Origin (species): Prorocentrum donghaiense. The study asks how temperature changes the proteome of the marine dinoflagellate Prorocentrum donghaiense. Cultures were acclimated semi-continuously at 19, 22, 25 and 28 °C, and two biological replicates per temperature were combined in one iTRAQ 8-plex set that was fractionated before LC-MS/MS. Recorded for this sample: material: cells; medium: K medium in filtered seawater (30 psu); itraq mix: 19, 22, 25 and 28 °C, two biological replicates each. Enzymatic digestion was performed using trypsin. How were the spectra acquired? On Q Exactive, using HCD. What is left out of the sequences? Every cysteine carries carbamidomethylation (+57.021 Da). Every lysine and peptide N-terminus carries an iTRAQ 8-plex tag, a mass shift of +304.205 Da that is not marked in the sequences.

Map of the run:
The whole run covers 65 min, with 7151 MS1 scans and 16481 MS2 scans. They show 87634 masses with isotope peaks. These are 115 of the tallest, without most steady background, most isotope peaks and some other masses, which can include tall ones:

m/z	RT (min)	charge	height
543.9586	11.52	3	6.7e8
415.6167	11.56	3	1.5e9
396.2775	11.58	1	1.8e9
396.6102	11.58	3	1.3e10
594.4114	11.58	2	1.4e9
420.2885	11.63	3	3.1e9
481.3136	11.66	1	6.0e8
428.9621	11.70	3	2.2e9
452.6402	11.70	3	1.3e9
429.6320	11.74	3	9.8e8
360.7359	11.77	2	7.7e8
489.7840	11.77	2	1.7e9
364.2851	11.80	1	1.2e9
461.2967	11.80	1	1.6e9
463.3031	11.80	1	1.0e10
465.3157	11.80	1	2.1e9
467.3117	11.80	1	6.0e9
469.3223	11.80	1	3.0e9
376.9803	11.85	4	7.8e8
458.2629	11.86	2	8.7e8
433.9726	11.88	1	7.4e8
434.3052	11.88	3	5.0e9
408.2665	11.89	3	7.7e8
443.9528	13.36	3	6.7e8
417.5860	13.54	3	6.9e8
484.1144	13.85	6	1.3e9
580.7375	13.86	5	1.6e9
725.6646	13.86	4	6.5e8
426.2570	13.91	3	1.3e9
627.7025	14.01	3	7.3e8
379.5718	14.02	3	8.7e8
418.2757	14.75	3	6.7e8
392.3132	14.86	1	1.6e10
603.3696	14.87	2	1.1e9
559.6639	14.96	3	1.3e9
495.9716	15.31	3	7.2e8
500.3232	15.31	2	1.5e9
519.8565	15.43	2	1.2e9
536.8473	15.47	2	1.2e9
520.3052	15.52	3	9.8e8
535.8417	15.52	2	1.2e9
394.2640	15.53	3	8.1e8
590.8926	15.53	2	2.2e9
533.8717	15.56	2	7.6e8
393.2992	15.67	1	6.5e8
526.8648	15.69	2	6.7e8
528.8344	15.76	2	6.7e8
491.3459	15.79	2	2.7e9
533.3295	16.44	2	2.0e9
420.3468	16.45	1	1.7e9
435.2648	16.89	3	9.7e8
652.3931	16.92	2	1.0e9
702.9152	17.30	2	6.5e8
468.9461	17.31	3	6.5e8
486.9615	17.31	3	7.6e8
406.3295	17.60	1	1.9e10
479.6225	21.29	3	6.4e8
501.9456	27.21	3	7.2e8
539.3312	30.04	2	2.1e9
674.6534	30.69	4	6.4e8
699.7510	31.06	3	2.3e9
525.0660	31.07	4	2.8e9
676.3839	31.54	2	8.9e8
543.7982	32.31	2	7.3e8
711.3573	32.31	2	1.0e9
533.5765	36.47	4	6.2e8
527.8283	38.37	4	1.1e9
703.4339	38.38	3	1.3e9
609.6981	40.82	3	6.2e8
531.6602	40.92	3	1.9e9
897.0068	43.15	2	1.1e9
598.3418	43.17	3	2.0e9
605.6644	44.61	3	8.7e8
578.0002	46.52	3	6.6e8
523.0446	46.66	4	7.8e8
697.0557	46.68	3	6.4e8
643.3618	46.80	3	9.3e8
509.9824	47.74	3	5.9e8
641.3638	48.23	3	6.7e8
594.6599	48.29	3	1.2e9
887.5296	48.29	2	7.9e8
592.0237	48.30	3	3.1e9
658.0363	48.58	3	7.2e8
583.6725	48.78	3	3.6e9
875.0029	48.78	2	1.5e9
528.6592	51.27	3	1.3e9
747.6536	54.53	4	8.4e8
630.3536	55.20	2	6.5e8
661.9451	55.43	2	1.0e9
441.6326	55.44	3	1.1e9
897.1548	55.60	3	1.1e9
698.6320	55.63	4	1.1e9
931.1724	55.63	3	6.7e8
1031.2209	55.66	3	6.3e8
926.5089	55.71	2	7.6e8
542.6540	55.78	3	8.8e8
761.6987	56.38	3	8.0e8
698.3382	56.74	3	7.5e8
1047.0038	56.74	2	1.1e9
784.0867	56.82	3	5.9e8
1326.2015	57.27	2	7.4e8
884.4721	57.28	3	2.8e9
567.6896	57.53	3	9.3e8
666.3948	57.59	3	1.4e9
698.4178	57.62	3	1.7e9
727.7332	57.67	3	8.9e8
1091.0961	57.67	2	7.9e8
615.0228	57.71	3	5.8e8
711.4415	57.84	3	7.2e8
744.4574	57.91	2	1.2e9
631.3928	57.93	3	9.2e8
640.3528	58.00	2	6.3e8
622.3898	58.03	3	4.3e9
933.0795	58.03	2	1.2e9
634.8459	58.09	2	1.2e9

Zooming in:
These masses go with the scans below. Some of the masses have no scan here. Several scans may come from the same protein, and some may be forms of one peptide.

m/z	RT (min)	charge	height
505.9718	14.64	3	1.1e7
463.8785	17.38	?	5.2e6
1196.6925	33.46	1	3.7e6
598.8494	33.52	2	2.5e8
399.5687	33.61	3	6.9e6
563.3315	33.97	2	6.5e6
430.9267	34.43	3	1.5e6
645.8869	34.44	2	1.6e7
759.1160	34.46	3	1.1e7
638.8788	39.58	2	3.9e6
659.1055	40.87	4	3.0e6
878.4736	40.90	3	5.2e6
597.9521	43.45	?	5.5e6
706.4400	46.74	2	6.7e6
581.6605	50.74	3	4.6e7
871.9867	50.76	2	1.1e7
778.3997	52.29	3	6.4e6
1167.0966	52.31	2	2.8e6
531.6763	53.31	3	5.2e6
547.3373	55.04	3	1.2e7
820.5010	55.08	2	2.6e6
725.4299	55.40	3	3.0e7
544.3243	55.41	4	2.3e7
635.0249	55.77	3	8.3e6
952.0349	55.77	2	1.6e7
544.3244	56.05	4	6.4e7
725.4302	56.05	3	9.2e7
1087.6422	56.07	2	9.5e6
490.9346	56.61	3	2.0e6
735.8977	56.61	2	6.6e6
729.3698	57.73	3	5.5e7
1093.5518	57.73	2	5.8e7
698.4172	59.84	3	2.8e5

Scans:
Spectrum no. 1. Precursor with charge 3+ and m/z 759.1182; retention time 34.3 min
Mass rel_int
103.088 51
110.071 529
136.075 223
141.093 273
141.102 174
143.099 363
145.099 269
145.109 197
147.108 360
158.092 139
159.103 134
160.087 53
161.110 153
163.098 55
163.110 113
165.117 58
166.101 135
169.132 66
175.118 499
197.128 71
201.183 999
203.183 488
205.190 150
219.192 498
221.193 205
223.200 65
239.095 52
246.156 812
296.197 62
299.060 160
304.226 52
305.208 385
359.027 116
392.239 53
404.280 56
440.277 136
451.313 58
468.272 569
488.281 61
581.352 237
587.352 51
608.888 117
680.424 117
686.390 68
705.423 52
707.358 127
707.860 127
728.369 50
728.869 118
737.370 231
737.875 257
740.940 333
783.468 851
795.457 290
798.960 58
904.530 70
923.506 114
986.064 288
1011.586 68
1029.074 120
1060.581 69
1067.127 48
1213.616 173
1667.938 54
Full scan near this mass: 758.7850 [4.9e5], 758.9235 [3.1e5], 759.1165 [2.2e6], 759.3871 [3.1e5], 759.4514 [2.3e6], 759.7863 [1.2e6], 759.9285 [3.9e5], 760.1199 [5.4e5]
Interpretation: none found

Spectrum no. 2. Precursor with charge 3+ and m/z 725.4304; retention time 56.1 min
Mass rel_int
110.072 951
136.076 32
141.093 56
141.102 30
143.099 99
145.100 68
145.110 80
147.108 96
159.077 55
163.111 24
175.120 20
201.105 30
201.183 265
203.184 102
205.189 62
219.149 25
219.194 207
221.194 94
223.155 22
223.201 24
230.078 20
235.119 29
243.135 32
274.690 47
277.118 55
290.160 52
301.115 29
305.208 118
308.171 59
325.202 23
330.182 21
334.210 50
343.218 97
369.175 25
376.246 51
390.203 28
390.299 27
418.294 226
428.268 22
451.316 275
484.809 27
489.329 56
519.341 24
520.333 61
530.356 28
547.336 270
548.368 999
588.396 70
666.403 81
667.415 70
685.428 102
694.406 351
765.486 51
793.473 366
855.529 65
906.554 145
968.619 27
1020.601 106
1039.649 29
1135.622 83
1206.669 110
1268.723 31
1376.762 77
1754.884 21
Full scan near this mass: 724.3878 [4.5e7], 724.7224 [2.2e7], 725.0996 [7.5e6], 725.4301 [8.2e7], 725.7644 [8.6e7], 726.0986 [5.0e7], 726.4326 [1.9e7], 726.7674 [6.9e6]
Interpretation: LEFVINN(+0.98)AIGIHPK
Conf.: 0.98
Protein: pyruvate, water dikinase (PCOR1329_LOCUS26242, A0ABN9S5X5, Prorocentrum cordatum)
Annotation:
imm(H) 110.072
int NN(+0.98) 230.078
int HP 235.119
y2^2+ 274.690
int EF 277.118
int NN(+0.98)A 301.115
int GIH 308.171
y3^2+ 343.218
a1 390.299
b1 418.294
y5^2+ 428.268
y1 451.316
y6^2+ 484.809
a2 519.341
y7^2+ 520.333
y2-H2O 530.356
b2 547.336
y2 548.368
a3 666.403
y3-H2O 667.415
y3 685.428
b3 694.406
b4 793.473
y5 855.529
b5 906.554
y6 968.619
b6 1020.601
y7 1039.649
b7 1135.622
b8 1206.669
y9 1268.723
b10 1376.762

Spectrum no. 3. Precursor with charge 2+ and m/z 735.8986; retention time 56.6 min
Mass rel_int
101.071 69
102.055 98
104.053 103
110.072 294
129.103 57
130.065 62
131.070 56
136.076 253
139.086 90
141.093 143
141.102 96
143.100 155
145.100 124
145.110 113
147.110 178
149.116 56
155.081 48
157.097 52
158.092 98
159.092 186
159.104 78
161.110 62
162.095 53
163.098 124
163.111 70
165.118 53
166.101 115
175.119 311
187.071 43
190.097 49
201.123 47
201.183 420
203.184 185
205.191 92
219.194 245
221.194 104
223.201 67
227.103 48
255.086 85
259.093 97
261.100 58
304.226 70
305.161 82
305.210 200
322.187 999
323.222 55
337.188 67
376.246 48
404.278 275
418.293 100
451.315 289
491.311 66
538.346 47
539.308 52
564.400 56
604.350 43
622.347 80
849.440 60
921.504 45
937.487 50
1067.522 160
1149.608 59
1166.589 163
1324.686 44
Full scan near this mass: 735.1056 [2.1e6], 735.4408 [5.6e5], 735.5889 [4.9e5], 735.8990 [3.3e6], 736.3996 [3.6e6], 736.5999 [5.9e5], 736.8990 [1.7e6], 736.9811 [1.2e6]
Interpretation: VSMLGELDFR
Conf.: 0.99
Protein: ABC1 atypical kinase-like domain-containing protein (PCOR1329_LOCUS33145, A0ABN9SW45, Prorocentrum cordatum)
Annotation:
imm(E) 102.055
imm(M) 104.053
y1-NH3 158.092
y1 175.119
y2-NH3 305.161
intact tag 305.210
y2 322.187
b1 404.278
b2 491.311
b3-H2O 604.350
b3 622.347
y7 849.440
b6 921.504
y9 1067.522
b8 1149.608

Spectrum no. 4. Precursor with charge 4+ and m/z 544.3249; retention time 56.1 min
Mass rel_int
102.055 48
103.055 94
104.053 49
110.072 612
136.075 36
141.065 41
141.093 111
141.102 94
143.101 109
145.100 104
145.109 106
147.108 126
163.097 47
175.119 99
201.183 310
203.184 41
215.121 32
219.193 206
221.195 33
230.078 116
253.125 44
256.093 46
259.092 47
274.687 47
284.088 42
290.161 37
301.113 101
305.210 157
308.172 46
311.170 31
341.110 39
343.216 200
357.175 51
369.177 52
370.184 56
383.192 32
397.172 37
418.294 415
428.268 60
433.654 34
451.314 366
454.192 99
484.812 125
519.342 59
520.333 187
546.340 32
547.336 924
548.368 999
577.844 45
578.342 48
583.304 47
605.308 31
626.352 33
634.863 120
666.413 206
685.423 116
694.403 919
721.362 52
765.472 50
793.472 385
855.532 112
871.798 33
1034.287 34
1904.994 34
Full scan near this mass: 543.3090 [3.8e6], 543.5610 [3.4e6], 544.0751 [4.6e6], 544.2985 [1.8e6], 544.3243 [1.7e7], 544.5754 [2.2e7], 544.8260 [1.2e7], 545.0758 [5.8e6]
Same neutral mass as scan 2, at another charge and at about the same time. Recurring here: scan 2's y2, y2^2+, y3, y3^2+, y5, y5^2+, y6^2+ and y7^2+.
Interpretation: LEFVINN(+0.98)AIGIHPK
Conf.: 0.85
Protein: pyruvate, water dikinase (PCOR1329_LOCUS26242, A0ABN9S5X5, Prorocentrum cordatum)
Annotation:
imm(E) 102.055
imm(H) 110.072
int NN(+0.98) 230.078
y2^2+ 274.687
int NN(+0.98)A 301.113
intact tag 305.210
int GIH 308.172
y3^2+ 343.216
int N(+0.98)AIG 357.175
b1 418.294
y5^2+ 428.268
y1 451.314
y6^2+ 484.812
a2 519.342
y7^2+ 520.333
b2 547.336
y2 548.368
y8^2+ 577.844
y8^2+ isotope 578.342
y9-NH3^2+ 626.352
y9^2+ 634.863
a3 666.413
y3 685.423
b3 694.403
a4 765.472
b4 793.472
y5 855.532

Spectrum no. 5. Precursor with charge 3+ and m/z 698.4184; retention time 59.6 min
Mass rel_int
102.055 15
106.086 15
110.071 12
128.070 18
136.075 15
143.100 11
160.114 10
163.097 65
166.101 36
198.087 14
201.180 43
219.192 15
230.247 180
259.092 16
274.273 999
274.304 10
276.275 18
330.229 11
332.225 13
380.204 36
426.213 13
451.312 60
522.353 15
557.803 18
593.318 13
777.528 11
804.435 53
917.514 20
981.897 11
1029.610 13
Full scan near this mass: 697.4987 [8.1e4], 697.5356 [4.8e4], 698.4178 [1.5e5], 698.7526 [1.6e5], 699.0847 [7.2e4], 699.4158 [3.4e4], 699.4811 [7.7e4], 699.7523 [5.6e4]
Interpretation: not identified

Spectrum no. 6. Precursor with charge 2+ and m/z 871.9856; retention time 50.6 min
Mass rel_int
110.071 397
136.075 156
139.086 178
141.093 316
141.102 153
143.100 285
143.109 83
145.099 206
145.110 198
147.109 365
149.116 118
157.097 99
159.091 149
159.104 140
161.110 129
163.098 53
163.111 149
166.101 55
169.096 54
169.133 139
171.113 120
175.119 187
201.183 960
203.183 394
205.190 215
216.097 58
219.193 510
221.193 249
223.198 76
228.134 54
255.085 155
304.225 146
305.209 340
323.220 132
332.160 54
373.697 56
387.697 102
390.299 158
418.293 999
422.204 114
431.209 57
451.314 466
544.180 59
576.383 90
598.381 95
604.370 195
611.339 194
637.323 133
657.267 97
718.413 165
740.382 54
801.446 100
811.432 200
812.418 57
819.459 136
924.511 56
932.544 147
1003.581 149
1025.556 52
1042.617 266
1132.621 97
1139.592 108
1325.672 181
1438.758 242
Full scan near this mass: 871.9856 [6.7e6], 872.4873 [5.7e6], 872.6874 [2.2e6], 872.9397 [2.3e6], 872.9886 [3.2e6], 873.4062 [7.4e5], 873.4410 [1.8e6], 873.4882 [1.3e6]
Interpretation: LWNTLAECK
Conf.: 0.99
Protein: Guanine nucleotide-binding protein subunit beta-like protein (PCOR1329_LOCUS7488, A0ABN9Q397, Prorocentrum cordatum)
Annotation:
imm(W) 159.091
intact tag 305.209
a1 390.299
b1 418.293
y1 451.314
a2 576.383
b2 604.370
y2 611.339
b3 718.413
y3 740.382
b4-H2O 801.446
b4 819.459
y5 924.511
b5 932.544
b6 1003.581
y6 1025.556
b7 1132.621
y7 1139.592
y8 1325.672

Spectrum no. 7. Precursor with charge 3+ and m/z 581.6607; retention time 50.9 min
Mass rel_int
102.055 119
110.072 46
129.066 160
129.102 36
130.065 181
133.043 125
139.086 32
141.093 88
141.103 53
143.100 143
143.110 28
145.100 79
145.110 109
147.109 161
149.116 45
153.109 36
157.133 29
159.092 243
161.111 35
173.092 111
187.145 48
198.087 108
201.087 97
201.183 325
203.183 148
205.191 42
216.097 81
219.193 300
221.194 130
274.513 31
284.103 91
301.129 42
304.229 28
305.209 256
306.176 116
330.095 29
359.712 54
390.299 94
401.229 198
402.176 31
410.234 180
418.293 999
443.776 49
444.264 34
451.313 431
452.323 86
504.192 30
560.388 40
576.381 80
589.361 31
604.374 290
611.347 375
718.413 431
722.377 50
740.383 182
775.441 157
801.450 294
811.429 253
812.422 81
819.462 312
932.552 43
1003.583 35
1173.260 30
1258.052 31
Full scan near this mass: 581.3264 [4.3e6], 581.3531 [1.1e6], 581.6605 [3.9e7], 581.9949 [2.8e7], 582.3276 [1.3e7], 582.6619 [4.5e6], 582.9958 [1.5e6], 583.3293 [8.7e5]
The same neutral mass as scan 6, at another charge and at about the same time. Shared peaks include that scan's b2, b3, b4, b5, b6, y1, y2 and y3.
Interpretation: LWNTLAECK
Conf.: 0.99
Protein: Guanine nucleotide-binding protein subunit beta-like protein (PCOR1329_LOCUS7488, A0ABN9Q397, Prorocentrum cordatum)
Annotation:
imm(E) 102.055
imm(C(cam)) 133.043
imm(W) 159.092
int AE-CO 173.092
int NT-H2O 198.087
int AE 201.087
int NT 216.097
int WN 301.129
intact tag 305.209
y2^2+ 306.176
a1 390.299
int WNT 402.176
b1 418.293
y1 451.313
a2 576.381
b2 604.374
y2 611.347
b3 718.413
y3-H2O 722.377
y3 740.383
b4-H2O 801.450
y4 811.429
b4 819.462
b5 932.552
b6 1003.583

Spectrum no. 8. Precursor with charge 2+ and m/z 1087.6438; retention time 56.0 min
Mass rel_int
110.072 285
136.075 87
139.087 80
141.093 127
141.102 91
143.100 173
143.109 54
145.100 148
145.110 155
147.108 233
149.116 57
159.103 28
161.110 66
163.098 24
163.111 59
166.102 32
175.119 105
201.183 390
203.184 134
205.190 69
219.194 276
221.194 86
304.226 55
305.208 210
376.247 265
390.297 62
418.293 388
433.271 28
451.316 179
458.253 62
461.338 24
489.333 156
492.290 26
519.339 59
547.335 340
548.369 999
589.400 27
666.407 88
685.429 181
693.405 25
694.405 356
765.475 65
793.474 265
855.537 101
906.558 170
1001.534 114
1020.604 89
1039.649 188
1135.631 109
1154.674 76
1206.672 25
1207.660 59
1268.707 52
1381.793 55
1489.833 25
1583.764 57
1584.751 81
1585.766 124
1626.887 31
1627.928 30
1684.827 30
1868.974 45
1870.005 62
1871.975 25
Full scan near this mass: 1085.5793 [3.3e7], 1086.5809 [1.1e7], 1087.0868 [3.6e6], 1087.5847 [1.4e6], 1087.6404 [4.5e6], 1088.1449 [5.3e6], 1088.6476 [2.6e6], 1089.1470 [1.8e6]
The same neutral mass as scan 4, in a different charge state and at about the same time. Recurring here: scan 4's b1, b2, b3, b4, y1, y2, y3 and y5.
Interpretation: LEFVINN(+0.98)AIGIHPK
Conf.: 0.99
Protein: pyruvate, water dikinase (PCOR1329_LOCUS26242, A0ABN9S5X5, Prorocentrum cordatum)
Annotation:
imm(H) 110.072
intact tag 305.208
a1 390.297
b1 418.293
y1 451.316
a2 519.339
b2 547.335
y2 548.369
a3 666.407
y3 685.429
b3 694.405
a4 765.475
b4 793.474
y5 855.537
b5 906.558
b6 1020.604
y7 1039.649
b7 1135.631
y8 1154.674
b8 1206.672
y9 1268.707
y10 1381.793
b11 1489.833
b12 1626.887
y12 1627.928

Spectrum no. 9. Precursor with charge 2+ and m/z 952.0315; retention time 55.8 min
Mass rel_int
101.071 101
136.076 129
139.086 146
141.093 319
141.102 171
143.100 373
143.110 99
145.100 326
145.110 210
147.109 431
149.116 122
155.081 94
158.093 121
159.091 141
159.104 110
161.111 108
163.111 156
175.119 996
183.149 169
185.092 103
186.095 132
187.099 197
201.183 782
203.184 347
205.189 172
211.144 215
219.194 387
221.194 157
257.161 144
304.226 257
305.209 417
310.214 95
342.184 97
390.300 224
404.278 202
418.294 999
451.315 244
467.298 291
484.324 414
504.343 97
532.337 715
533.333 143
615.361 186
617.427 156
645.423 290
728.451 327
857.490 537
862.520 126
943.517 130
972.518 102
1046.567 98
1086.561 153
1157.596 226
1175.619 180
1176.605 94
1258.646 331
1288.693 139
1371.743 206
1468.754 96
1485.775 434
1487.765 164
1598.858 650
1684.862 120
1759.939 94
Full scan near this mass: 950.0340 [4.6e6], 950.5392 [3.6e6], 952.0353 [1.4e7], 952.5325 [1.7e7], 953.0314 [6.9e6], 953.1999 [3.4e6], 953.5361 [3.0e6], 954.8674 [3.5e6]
Interpretation: LNLTANDEIMPLVR
Conf.: 0.99
Protein: Vacuolar protein sorting-associated protein 28 homolog (PCOR1329_LOCUS33733, A0ABN9SY99, Prorocentrum cordatum)
Annotation:
y1-NH3 158.093
y1 175.119
int PL-CO 183.149
int PL 211.144
y2-NH3 257.161
int PLV 310.214
int IMP 342.184
a1 390.300
b1 418.294
y4-NH3 467.298
y4 484.324
a2 504.343
b2 532.337
y5 615.361
a3 617.427
b3 645.423
y6 728.451
y7 857.490
precursor-NH3^2+ 943.517
y8 972.518
b7 1046.567
y9 1086.561
y10 1157.596
b8 1175.619
y11 1258.646
b9 1288.693
y13-NH3 1468.754
y13 1485.775

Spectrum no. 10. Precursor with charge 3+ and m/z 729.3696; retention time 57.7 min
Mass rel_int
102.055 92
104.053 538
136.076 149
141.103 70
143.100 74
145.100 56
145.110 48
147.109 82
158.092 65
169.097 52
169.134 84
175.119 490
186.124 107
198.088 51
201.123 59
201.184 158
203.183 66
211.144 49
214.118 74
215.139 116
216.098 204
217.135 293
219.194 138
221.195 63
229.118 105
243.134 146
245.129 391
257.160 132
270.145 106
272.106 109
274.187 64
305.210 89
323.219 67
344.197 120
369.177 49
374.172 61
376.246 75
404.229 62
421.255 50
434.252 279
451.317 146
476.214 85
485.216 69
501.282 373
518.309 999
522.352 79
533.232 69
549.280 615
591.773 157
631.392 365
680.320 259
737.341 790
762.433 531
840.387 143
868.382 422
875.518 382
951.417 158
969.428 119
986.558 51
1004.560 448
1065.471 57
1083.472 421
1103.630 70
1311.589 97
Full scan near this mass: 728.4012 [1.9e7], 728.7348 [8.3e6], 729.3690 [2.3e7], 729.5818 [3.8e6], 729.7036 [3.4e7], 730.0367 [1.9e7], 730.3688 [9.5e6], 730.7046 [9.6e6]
Interpretation: EDMGMTNVELMIPFVR
Conf.: 0.99
Protein: pyruvate, water dikinase (PCOR1329_LOCUS26242, A0ABN9S5X5, Prorocentrum cordatum)
Annotation:
imm(E) 102.055
imm(M) 104.053
y1-NH3 158.092
y1 175.119
int NV-CO 186.124
int TN-H2O 198.088
int VE-CO 201.123
int IP 211.144
int NV 214.118
int EL-CO 215.139
int TN 216.098
int LM-CO 217.135
int VE 229.118
int EL 243.134
int LM 245.129
y2-NH3 257.160
y2 274.187
intact tag 305.210
int PFV 344.197
int ELM 374.172
y3-NH3 404.229
y3 421.255
b1 434.252
y4-NH3 501.282
y4 518.309
b2 549.280
y5 631.392
b3 680.320
b4 737.341
y6 762.433
a5 840.387
b5 868.382
y7 875.518
b6-H2O 951.417
b6 969.428
y8-H2O 986.558
y8 1004.560
b7-H2O 1065.471
b7 1083.472
y9 1103.630
b9 1311.589

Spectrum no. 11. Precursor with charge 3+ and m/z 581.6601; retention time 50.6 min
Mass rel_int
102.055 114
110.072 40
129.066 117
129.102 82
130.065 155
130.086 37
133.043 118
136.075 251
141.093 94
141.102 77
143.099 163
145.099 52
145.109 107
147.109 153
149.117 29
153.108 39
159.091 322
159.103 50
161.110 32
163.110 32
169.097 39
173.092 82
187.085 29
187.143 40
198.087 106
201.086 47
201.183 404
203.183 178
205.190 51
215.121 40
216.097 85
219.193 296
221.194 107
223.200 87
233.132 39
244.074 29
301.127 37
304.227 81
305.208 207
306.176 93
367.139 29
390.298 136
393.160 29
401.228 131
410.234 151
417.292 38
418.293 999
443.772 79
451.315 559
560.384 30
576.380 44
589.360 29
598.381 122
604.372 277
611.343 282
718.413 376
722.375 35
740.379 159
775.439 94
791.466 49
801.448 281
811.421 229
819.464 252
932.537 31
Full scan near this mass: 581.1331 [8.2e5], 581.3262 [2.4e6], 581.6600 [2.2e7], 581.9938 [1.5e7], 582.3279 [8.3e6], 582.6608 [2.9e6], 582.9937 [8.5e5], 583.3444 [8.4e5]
Same precursor as scan 7 and at about the same time. The peaks in common include that scan's b3, b4, b5, y1, y2, y2^2+, y3 and y4.
Interpretation: LWNTLAECK
Conf.: 0.99
Protein: Guanine nucleotide-binding protein subunit beta-like protein (PCOR1329_LOCUS7488, A0ABN9Q397, Prorocentrum cordatum)
Annotation:
imm(E) 102.055
imm(C(cam)) 133.043
imm(W) 159.091
int AE-CO 173.092
int NT-H2O 198.087
int AE 201.086
int NT 216.097
int WN 301.127
intact tag 305.208
y2^2+ 306.176
a1 390.298
b1 418.293
y1 451.315
a2 576.380
b2 604.372
y2 611.343
b3 718.413
y3-H2O 722.375
y3 740.379
a4 791.466
b4-H2O 801.448
y4 811.421
b4 819.464
b5 932.537

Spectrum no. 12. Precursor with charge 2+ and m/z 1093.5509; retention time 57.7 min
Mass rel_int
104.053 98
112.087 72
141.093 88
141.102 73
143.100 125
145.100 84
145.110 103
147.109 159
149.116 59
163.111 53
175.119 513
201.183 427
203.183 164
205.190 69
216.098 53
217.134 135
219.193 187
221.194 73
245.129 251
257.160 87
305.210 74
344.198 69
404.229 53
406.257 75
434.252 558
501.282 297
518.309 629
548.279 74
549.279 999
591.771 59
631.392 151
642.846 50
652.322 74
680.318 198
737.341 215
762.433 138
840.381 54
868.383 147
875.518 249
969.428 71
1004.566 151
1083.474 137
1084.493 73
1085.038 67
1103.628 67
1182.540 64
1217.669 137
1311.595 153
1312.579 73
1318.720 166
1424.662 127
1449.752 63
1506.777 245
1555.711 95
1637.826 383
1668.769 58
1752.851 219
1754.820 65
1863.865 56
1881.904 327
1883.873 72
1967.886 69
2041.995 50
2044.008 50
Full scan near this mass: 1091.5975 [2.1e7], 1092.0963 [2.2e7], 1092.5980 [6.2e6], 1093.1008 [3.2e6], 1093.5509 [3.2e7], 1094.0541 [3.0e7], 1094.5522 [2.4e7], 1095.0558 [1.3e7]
Same neutral mass as scan 10, at another charge and at about the same time. The peaks in common include scan 10's b9, y1, y4, y5, y6, y7, y8 and y9.
Interpretation: EDMGMTNVELMIPFVR
Conf.: 0.99
Protein: pyruvate, water dikinase (PCOR1329_LOCUS26242, A0ABN9S5X5, Prorocentrum cordatum)
Annotation:
imm(M) 104.053
imm(R-NH3) 112.087
y1 175.119
int TN 216.098
int LM 245.129
y2-NH3 257.160
intact tag 305.210
int PFV 344.198
y3-NH3 404.229
a1 406.257
b1 434.252
y4-NH3 501.282
y4 518.309
b2 549.279
y5 631.392
a3 652.322
b3 680.318
b4 737.341
y6 762.433
b5 868.383
y7 875.518
b6 969.428
y8 1004.566
b7 1083.474
precursor-NH3^2+ 1085.038
y9 1103.628
b8 1182.540
y10 1217.669
b9 1311.595
y11 1318.720
b10 1424.662
y12 1449.752
y13 1506.777
b11 1555.711
y14 1637.826
b12 1668.769
y15 1752.851

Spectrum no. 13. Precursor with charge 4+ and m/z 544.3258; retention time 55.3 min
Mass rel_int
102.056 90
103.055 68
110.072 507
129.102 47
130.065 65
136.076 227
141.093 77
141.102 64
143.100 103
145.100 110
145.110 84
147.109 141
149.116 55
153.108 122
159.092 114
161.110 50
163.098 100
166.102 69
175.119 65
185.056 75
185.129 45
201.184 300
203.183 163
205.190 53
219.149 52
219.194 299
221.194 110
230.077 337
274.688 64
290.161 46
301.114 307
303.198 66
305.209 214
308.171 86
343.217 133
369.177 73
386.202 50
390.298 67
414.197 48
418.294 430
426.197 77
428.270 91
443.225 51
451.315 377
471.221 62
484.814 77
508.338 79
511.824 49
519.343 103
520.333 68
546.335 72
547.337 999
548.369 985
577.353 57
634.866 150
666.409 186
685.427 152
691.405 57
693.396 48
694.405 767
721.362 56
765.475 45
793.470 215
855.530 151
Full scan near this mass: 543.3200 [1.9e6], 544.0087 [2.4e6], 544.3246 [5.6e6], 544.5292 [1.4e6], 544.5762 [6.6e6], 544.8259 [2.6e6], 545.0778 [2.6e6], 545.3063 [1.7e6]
The same neutral mass as scan 8, at another charge. A modification may sit on another residue here, which would move the fragments between the two sites. Recurring here: that scan's b1, b2, b3, b4, y1, y2, y3 and y5.
Interpretation: LEFVIN(+0.98)NAIGIHPK
Conf.: 0.75
Runners-up: LEFVINN(+0.98)AIGIHPK 0.15
Protein: pyruvate, water dikinase (PCOR1329_LOCUS26242, A0ABN9S5X5, Prorocentrum cordatum)
Annotation, taking the likeliest candidate:
imm(E) 102.056
imm(H) 110.072
int AI 185.129
int N(+0.98)N 230.077
y2^2+ 274.688
int N(+0.98)NA 301.114
intact tag 305.209
int GIH 308.171
y3^2+ 343.217
a1 390.298
int IN(+0.98)NA 414.197
b1 418.294
y5^2+ 428.270
y1 451.315
y6^2+ 484.814
y7-NH3^2+ 511.824
a2 519.343
y7^2+ 520.333
b2 547.337
y2 548.369
y8^2+ 577.353
y9^2+ 634.866
a3 666.409
y3 685.427
y10^2+ 691.405
b3 694.405
a4 765.475
b4 793.470
y5 855.530

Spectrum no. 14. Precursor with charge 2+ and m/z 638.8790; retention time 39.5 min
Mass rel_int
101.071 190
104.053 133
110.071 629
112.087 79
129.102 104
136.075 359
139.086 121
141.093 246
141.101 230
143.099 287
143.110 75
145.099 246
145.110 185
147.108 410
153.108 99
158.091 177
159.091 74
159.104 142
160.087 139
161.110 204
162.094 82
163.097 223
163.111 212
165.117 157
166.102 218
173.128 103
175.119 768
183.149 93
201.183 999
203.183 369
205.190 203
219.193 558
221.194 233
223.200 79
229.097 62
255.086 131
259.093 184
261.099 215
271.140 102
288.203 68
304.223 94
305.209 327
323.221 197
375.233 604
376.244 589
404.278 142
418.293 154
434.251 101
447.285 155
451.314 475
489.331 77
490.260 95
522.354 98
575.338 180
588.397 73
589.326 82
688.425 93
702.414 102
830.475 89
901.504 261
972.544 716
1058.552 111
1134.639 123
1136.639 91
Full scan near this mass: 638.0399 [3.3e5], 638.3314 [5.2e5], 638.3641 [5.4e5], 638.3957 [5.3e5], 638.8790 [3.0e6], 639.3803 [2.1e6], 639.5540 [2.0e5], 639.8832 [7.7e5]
Interpretation: AAQLVDSIR
Conf.: 0.99
Protein: Uncharacterized protein (PCOR1329_LOCUS41888, A0ABN9TTF3, Prorocentrum cordatum)
Annotation:
imm(Q) 101.071
imm(R-NH3) 112.087
y1-NH3 158.091
y1 175.119
y2 288.203
intact tag 305.209
y3 375.233
b1 376.244
b2 447.285
y4 490.260
b3 575.338
y5 589.326
b4 688.425
y6 702.414
y7 830.475
y8 901.504

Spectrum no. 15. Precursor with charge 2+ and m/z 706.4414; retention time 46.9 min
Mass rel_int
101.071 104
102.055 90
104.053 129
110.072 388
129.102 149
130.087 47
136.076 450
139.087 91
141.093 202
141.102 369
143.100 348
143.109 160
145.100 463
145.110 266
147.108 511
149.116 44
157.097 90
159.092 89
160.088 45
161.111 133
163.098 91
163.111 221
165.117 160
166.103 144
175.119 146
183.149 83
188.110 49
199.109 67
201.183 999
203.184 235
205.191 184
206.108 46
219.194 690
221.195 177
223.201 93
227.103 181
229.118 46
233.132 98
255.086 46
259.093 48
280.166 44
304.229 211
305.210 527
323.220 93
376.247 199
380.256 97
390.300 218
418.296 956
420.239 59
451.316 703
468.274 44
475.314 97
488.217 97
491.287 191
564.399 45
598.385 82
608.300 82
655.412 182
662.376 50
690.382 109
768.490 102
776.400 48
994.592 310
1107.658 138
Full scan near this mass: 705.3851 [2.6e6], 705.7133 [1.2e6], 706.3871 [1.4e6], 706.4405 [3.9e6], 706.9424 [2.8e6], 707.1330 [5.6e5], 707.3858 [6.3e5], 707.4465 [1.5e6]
Interpretation: LPEIGFK
Conf.: 0.70
Protein: pyruvate, water dikinase (PCOR1329_LOCUS26242, A0ABN9S5X5, Prorocentrum cordatum), if the peptide is right
Annotation:
imm(E) 102.055
intact tag 305.210
a1 390.300
b1 418.296
y1 451.316
y2 598.385
y3 655.412
y4 768.490
y6 994.592

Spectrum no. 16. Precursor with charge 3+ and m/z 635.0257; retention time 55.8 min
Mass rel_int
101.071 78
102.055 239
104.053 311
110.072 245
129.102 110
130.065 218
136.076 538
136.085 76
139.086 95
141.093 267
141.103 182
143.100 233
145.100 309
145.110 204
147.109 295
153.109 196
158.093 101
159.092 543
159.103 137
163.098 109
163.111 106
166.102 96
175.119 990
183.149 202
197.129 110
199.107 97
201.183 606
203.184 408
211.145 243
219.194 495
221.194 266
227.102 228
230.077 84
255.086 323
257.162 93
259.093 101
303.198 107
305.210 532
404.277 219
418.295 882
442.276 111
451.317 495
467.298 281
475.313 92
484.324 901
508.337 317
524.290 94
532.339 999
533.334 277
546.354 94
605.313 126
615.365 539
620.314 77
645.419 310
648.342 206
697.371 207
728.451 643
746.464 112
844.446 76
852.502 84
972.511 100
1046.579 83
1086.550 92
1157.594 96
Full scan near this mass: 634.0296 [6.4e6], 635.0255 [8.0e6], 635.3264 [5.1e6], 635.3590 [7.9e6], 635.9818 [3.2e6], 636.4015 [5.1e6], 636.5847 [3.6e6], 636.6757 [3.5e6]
The same neutral mass as scan 9, in a different charge state and at about the same time. Recurring here: that scan's b7, y1, y4, y5, y6, y8, y9 and y10.
Interpretation: LNLTANDEIMPLVR
Conf.: 0.99
Protein: Vacuolar protein sorting-associated protein 28 homolog (PCOR1329_LOCUS33733, A0ABN9SY99, Prorocentrum cordatum)
Annotation:
imm(E) 102.055
imm(M) 104.053
y1-NH3 158.093
y1 175.119
y2-NH3 257.162
intact tag 305.210
b1 418.295
y4-NH3 467.298
y4 484.324
b2 532.339
y5 615.365
b3 645.419
y6 728.451
b4 746.464
y8 972.511
b7 1046.579
y9 1086.550
y10 1157.594

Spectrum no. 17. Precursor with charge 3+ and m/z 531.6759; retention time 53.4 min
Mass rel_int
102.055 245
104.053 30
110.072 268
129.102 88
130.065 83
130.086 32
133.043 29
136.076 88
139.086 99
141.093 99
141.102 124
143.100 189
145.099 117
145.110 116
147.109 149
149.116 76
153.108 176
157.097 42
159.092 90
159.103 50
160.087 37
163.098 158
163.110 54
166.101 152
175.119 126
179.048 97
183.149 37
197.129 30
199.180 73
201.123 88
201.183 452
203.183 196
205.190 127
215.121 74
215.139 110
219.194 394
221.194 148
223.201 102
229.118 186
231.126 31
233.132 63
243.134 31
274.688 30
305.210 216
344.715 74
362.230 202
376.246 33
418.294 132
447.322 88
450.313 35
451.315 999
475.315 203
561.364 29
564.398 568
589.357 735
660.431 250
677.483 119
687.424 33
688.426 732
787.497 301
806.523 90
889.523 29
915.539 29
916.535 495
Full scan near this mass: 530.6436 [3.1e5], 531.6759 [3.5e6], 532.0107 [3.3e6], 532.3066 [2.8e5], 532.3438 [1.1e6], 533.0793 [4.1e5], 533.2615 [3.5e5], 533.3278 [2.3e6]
Interpretation: GIGGVVEILK
Conf.: 0.99
Protein: RNase H type-1 domain-containing protein (PCOR1329_LOCUS62062, A0ABN9VYY1, Prorocentrum cordatum)
Annotation:
imm(E) 102.055
int GV-CO 129.102
int GV 157.097
int VE-CO 201.123
int EI-CO 215.139
int VE 229.118
int EI 243.134
intact tag 305.210
b1 362.230
a2 447.322
y1 451.315
b2 475.315
a4 561.364
y2 564.398
b4 589.357
a5 660.431
y3 677.483
b5 688.426
b6 787.497
y4 806.523
b7 916.535

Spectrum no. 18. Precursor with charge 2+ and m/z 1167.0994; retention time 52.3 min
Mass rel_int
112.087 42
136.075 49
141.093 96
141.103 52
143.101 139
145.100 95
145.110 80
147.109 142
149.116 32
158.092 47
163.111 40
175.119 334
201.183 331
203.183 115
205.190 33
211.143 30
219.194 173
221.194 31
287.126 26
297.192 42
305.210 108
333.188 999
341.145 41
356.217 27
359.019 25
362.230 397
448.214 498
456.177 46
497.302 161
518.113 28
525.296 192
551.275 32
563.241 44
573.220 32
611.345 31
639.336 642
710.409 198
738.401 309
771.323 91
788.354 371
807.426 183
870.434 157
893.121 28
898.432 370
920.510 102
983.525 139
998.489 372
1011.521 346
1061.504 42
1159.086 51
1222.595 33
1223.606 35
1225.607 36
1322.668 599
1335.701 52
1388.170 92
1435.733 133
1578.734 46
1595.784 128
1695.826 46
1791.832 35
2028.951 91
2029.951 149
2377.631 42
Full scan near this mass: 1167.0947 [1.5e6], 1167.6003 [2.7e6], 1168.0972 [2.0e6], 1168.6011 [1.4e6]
Interpretation: GYNVCLPGGLPLPQDDGTR
Conf.: 0.99
Protein: CSD domain-containing protein (PCOR1329_LOCUS39379, A0ABN9TI87, Prorocentrum cordatum)
Annotation:
imm(R-NH3) 112.087
imm(Y) 136.075
y1-NH3 158.092
y1 175.119
int LP 211.143
intact tag 305.210
y3 333.188
int PQD 341.145
b1 362.230
y4 448.214
a2 497.302
b2 525.296
y5 563.241
a3 611.345
b3 639.336
a4 710.409
b4 738.401
y7-NH3 771.323
y7 788.354
b5 898.432
a6 983.525
y9 998.489
b6 1011.521
y12 1225.607
y13 1322.668
b10 1335.701
y15 1595.784

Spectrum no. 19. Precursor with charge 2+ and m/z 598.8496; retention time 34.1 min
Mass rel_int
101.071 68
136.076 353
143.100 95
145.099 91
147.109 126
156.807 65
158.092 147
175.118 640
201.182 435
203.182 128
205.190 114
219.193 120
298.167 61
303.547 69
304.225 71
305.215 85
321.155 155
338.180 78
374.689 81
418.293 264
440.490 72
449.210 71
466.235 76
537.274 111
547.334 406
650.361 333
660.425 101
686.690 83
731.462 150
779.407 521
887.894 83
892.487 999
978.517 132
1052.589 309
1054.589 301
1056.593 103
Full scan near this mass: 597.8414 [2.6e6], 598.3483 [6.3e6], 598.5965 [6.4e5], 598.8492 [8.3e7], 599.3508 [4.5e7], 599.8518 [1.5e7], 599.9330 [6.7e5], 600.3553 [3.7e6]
Interpretation: LELAQYR
Conf.: 0.99
Protein: ATP synthase subunit alpha (PCOR1329_LOCUS89, A0ABN9PDD5, Prorocentrum cordatum)
Annotation:
imm(Q) 101.071
imm(Y) 136.076
y1-NH3 158.092
y1 175.118
y2-NH3 321.155
y2 338.180
b1 418.293
y3-NH3 449.210
y3 466.235
y4 537.274
b2 547.334
y5 650.361
b3 660.425
b4 731.462
y6 779.407

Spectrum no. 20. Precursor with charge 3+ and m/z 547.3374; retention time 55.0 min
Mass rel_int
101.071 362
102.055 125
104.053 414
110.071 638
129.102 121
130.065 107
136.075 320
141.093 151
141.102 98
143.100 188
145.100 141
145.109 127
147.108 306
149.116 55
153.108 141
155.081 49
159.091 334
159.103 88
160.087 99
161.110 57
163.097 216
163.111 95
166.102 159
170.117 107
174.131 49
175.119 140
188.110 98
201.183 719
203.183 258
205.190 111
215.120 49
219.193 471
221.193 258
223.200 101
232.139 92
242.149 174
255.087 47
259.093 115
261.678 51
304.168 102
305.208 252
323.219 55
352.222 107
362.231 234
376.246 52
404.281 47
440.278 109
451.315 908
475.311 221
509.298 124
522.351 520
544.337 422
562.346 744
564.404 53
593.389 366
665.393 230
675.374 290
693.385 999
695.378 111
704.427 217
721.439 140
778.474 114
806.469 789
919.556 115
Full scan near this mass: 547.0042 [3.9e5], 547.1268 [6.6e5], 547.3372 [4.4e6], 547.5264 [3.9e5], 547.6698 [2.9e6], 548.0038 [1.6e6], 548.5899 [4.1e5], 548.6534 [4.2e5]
Interpretation: GLSMLIQAAK
Conf.: 0.99
Protein: pyruvate, water dikinase (PCOR1329_LOCUS26242, A0ABN9S5X5, Prorocentrum cordatum)
Annotation:
imm(Q) 101.071
imm(M) 104.053
int IQ 242.149
y2^2+ 261.678
intact tag 305.208
b1 362.231
y1 451.315
b2 475.311
y2 522.351
b3-H2O 544.337
b3 562.346
y3 593.389
a4 665.393
b4-H2O 675.374
b4 693.385
y4 721.439
a5 778.474
b5 806.469
b6 919.556

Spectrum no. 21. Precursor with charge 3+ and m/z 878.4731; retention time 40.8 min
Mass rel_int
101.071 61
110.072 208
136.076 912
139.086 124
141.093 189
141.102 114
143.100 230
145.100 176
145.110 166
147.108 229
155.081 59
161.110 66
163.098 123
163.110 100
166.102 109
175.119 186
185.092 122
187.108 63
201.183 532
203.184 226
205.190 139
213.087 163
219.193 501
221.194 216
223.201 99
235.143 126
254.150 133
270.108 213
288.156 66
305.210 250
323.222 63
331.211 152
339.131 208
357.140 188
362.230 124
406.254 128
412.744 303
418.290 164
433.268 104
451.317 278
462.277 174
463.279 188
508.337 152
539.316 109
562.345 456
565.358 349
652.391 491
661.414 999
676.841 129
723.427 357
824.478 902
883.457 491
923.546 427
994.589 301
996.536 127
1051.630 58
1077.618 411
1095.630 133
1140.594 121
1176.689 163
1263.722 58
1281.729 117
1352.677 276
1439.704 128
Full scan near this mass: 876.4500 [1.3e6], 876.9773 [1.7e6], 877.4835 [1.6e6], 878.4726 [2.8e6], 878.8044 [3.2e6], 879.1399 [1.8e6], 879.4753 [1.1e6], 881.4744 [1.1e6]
Interpretation: TGVVYVATVSPDGSLCASGGK
Conf.: 0.99
Protein: Guanine nucleotide-binding protein subunit beta-like protein (PCOR1329_LOCUS7488, A0ABN9Q397, Prorocentrum cordatum)
Annotation:
imm(Y) 136.076
int SP 185.092
int VS 187.108
int PD 213.087
int PDG 270.108
int TVS 288.156
intact tag 305.210
int SPDG 357.140
b1 406.254
y1 451.317
b2 463.279
y2 508.337
b3 562.345
y3 565.358
y4 652.391
b4 661.414
y11^2+ 676.841
y5 723.427
b5 824.478
y6 883.457
b6 923.546
b7 994.589
y7 996.536
b8-H2O 1077.618
b8 1095.630
y9 1140.594
b9-H2O 1176.689
b10-H2O 1263.722
b10 1281.729
y11 1352.677
y12 1439.704

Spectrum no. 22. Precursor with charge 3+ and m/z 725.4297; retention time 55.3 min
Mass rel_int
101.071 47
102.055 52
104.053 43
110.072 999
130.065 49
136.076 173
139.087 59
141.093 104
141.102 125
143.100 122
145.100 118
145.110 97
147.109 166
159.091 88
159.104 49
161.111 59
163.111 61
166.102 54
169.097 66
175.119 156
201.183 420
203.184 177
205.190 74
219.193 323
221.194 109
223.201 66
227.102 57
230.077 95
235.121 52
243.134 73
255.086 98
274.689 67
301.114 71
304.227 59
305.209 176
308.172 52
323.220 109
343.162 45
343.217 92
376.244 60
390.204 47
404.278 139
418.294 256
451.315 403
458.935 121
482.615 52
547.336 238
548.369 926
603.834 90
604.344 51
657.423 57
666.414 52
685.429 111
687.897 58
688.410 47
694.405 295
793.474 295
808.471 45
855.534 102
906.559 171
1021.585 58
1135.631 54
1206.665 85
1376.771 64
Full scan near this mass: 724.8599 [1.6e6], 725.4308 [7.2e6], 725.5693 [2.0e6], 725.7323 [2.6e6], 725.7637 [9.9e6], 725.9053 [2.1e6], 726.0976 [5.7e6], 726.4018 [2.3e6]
The same precursor as scan 2. A modification may sit on another residue here, which would move the fragments between the two sites. The peaks in common include scan 2's b8, b10, y1, y2, y2^2+, y3, y3^2+ and y5.
Interpretation: LEFVIN(+0.98)NAIGIHPK
Conf.: 0.90
Runners-up: LEFVINN(+0.98)AIGIHPK 0.05
The peaks do not settle the modification site.
Protein: pyruvate, water dikinase (PCOR1329_LOCUS26242, A0ABN9S5X5, Prorocentrum cordatum)
Annotation, taking the likeliest candidate:
imm(E) 102.055
imm(H) 110.072
int N(+0.98)N 230.077
int HP 235.121
y2^2+ 274.689
int N(+0.98)NA 301.114
int GIH 308.172
int IN(+0.98)N 343.162
y3^2+ 343.217
b1 418.294
y1 451.315
b2 547.336
y2 548.369
a3 666.414
y3 685.429
b3 694.405
b4 793.474
y5 855.534
b5 906.559
b6 1021.585
b7 1135.631
b8 1206.665
b10 1376.771

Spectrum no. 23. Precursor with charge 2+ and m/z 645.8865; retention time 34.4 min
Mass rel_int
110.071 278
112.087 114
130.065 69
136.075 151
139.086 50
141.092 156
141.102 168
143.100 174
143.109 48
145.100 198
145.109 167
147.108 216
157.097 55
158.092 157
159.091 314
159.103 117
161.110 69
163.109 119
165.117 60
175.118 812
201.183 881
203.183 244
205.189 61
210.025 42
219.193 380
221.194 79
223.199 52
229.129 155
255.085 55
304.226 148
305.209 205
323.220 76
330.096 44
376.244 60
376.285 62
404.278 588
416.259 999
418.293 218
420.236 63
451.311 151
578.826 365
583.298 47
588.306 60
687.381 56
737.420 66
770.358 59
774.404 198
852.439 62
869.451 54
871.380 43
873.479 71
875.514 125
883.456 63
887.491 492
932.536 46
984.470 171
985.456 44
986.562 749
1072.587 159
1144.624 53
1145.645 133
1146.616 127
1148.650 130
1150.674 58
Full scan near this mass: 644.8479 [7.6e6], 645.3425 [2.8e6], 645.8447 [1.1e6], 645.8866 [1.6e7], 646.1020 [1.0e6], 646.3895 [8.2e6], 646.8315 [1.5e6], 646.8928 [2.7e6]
Interpretation: VLSVGDGIAR
Conf.: 0.99
Protein: ATP synthase subunit alpha (PCOR1329_LOCUS89, A0ABN9PDD5, Prorocentrum cordatum)
Annotation:
imm(R-NH3) 112.087
y1-NH3 158.092
y1 175.118
y2-NH3 229.129
intact tag 305.209
a1 376.285
b1 404.278
y4 416.259
y6 588.306
y7 687.381
y8 774.404
b6 875.514
y9 887.491
b7 932.536

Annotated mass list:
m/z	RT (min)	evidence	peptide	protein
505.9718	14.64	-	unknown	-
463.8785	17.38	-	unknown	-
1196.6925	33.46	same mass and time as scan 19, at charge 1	LELAQYR	ATP synthase subunit alpha (A0ABN9PDD5)
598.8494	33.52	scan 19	LELAQYR	ATP synthase subunit alpha (A0ABN9PDD5)
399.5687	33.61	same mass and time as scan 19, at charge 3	LELAQYR	ATP synthase subunit alpha (A0ABN9PDD5)
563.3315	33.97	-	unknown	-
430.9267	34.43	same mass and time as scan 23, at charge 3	VLSVGDGIAR	ATP synthase subunit alpha (A0ABN9PDD5)
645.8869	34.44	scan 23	VLSVGDGIAR	ATP synthase subunit alpha (A0ABN9PDD5)
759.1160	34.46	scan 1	unknown	-
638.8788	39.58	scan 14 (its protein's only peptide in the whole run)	AAQLVDSIR	Uncharacterized protein (A0ABN9TTF3) (rests on one peptide)
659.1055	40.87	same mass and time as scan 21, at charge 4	TGVVYVATVSPDGSLCASGGK	Guanine nucleotide-binding protein subunit beta-like protein (A0ABN9Q397)
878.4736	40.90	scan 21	TGVVYVATVSPDGSLCASGGK	Guanine nucleotide-binding protein subunit beta-like protein (A0ABN9Q397)
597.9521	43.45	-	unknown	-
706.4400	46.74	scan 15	LPEIGFK (uncertain)	pyruvate, water dikinase (A0ABN9S5X5), if the peptide is right
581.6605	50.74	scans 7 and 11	LWNTLAECK	Guanine nucleotide-binding protein subunit beta-like protein (A0ABN9Q397)
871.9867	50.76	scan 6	LWNTLAECK	Guanine nucleotide-binding protein subunit beta-like protein (A0ABN9Q397)
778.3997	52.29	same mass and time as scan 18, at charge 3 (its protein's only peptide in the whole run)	GYNVCLPGGLPLPQDDGTR	CSD domain-containing protein (A0ABN9TI87) (rests on one peptide)
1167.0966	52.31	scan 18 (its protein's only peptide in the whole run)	GYNVCLPGGLPLPQDDGTR	CSD domain-containing protein (A0ABN9TI87) (rests on one peptide)
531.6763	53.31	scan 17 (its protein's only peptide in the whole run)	GIGGVVEILK	RNase H type-1 domain-containing protein (A0ABN9VYY1) (rests on one peptide)
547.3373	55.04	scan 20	GLSMLIQAAK	pyruvate, water dikinase (A0ABN9S5X5)
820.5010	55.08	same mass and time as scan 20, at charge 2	GLSMLIQAAK	pyruvate, water dikinase (A0ABN9S5X5)
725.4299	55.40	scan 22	LEFVIN(+0.98)NAIGIHPK (site uncertain)	pyruvate, water dikinase (A0ABN9S5X5)
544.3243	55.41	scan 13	LEFVIN(+0.98)NAIGIHPK (uncertain)	pyruvate, water dikinase (A0ABN9S5X5)
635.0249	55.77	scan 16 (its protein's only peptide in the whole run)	LNLTANDEIMPLVR	Vacuolar protein sorting-associated protein 28 homolog (A0ABN9SY99) (rests on one peptide)
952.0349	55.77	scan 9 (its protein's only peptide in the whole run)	LNLTANDEIMPLVR	Vacuolar protein sorting-associated protein 28 homolog (A0ABN9SY99) (rests on one peptide)
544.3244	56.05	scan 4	LEFVINN(+0.98)AIGIHPK	pyruvate, water dikinase (A0ABN9S5X5)
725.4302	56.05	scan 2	LEFVINN(+0.98)AIGIHPK	pyruvate, water dikinase (A0ABN9S5X5)
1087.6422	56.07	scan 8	LEFVINN(+0.98)AIGIHPK	pyruvate, water dikinase (A0ABN9S5X5)
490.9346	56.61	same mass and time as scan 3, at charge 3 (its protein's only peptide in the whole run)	VSMLGELDFR	ABC1 atypical kinase-like domain-containing protein (A0ABN9SW45) (rests on one peptide)
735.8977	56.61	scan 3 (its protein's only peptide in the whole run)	VSMLGELDFR	ABC1 atypical kinase-like domain-containing protein (A0ABN9SW45) (rests on one peptide)
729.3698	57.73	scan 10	EDMGMTNVELMIPFVR	pyruvate, water dikinase (A0ABN9S5X5)
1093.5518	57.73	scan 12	EDMGMTNVELMIPFVR	pyruvate, water dikinase (A0ABN9S5X5)
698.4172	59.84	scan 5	unknown	-

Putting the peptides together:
- Scans 2, 4, 8, 10, 12, 13, 20 and 22: 3 peptides of pyruvate, water dikinase (PCOR1329_LOCUS26242, A0ABN9S5X5, Prorocentrum cordatum). These scans cover residues 600-613, 722-737 and 821-830 of its 880 residues. Scan 15 may belong here too.
- Scans 6, 7, 11 and 21: 2 peptides of Guanine nucleotide-binding protein subunit beta-like protein (PCOR1329_LOCUS7488, A0ABN9Q397, Prorocentrum cordatum). These scans cover residues 158-166 and 219-239 of its 339 residues.
- Scans 19 and 23: 2 peptides of ATP synthase subunit alpha (PCOR1329_LOCUS89, A0ABN9PDD5, Prorocentrum cordatum). These scans cover residues 82-91 and 444-450 of its 569 residues.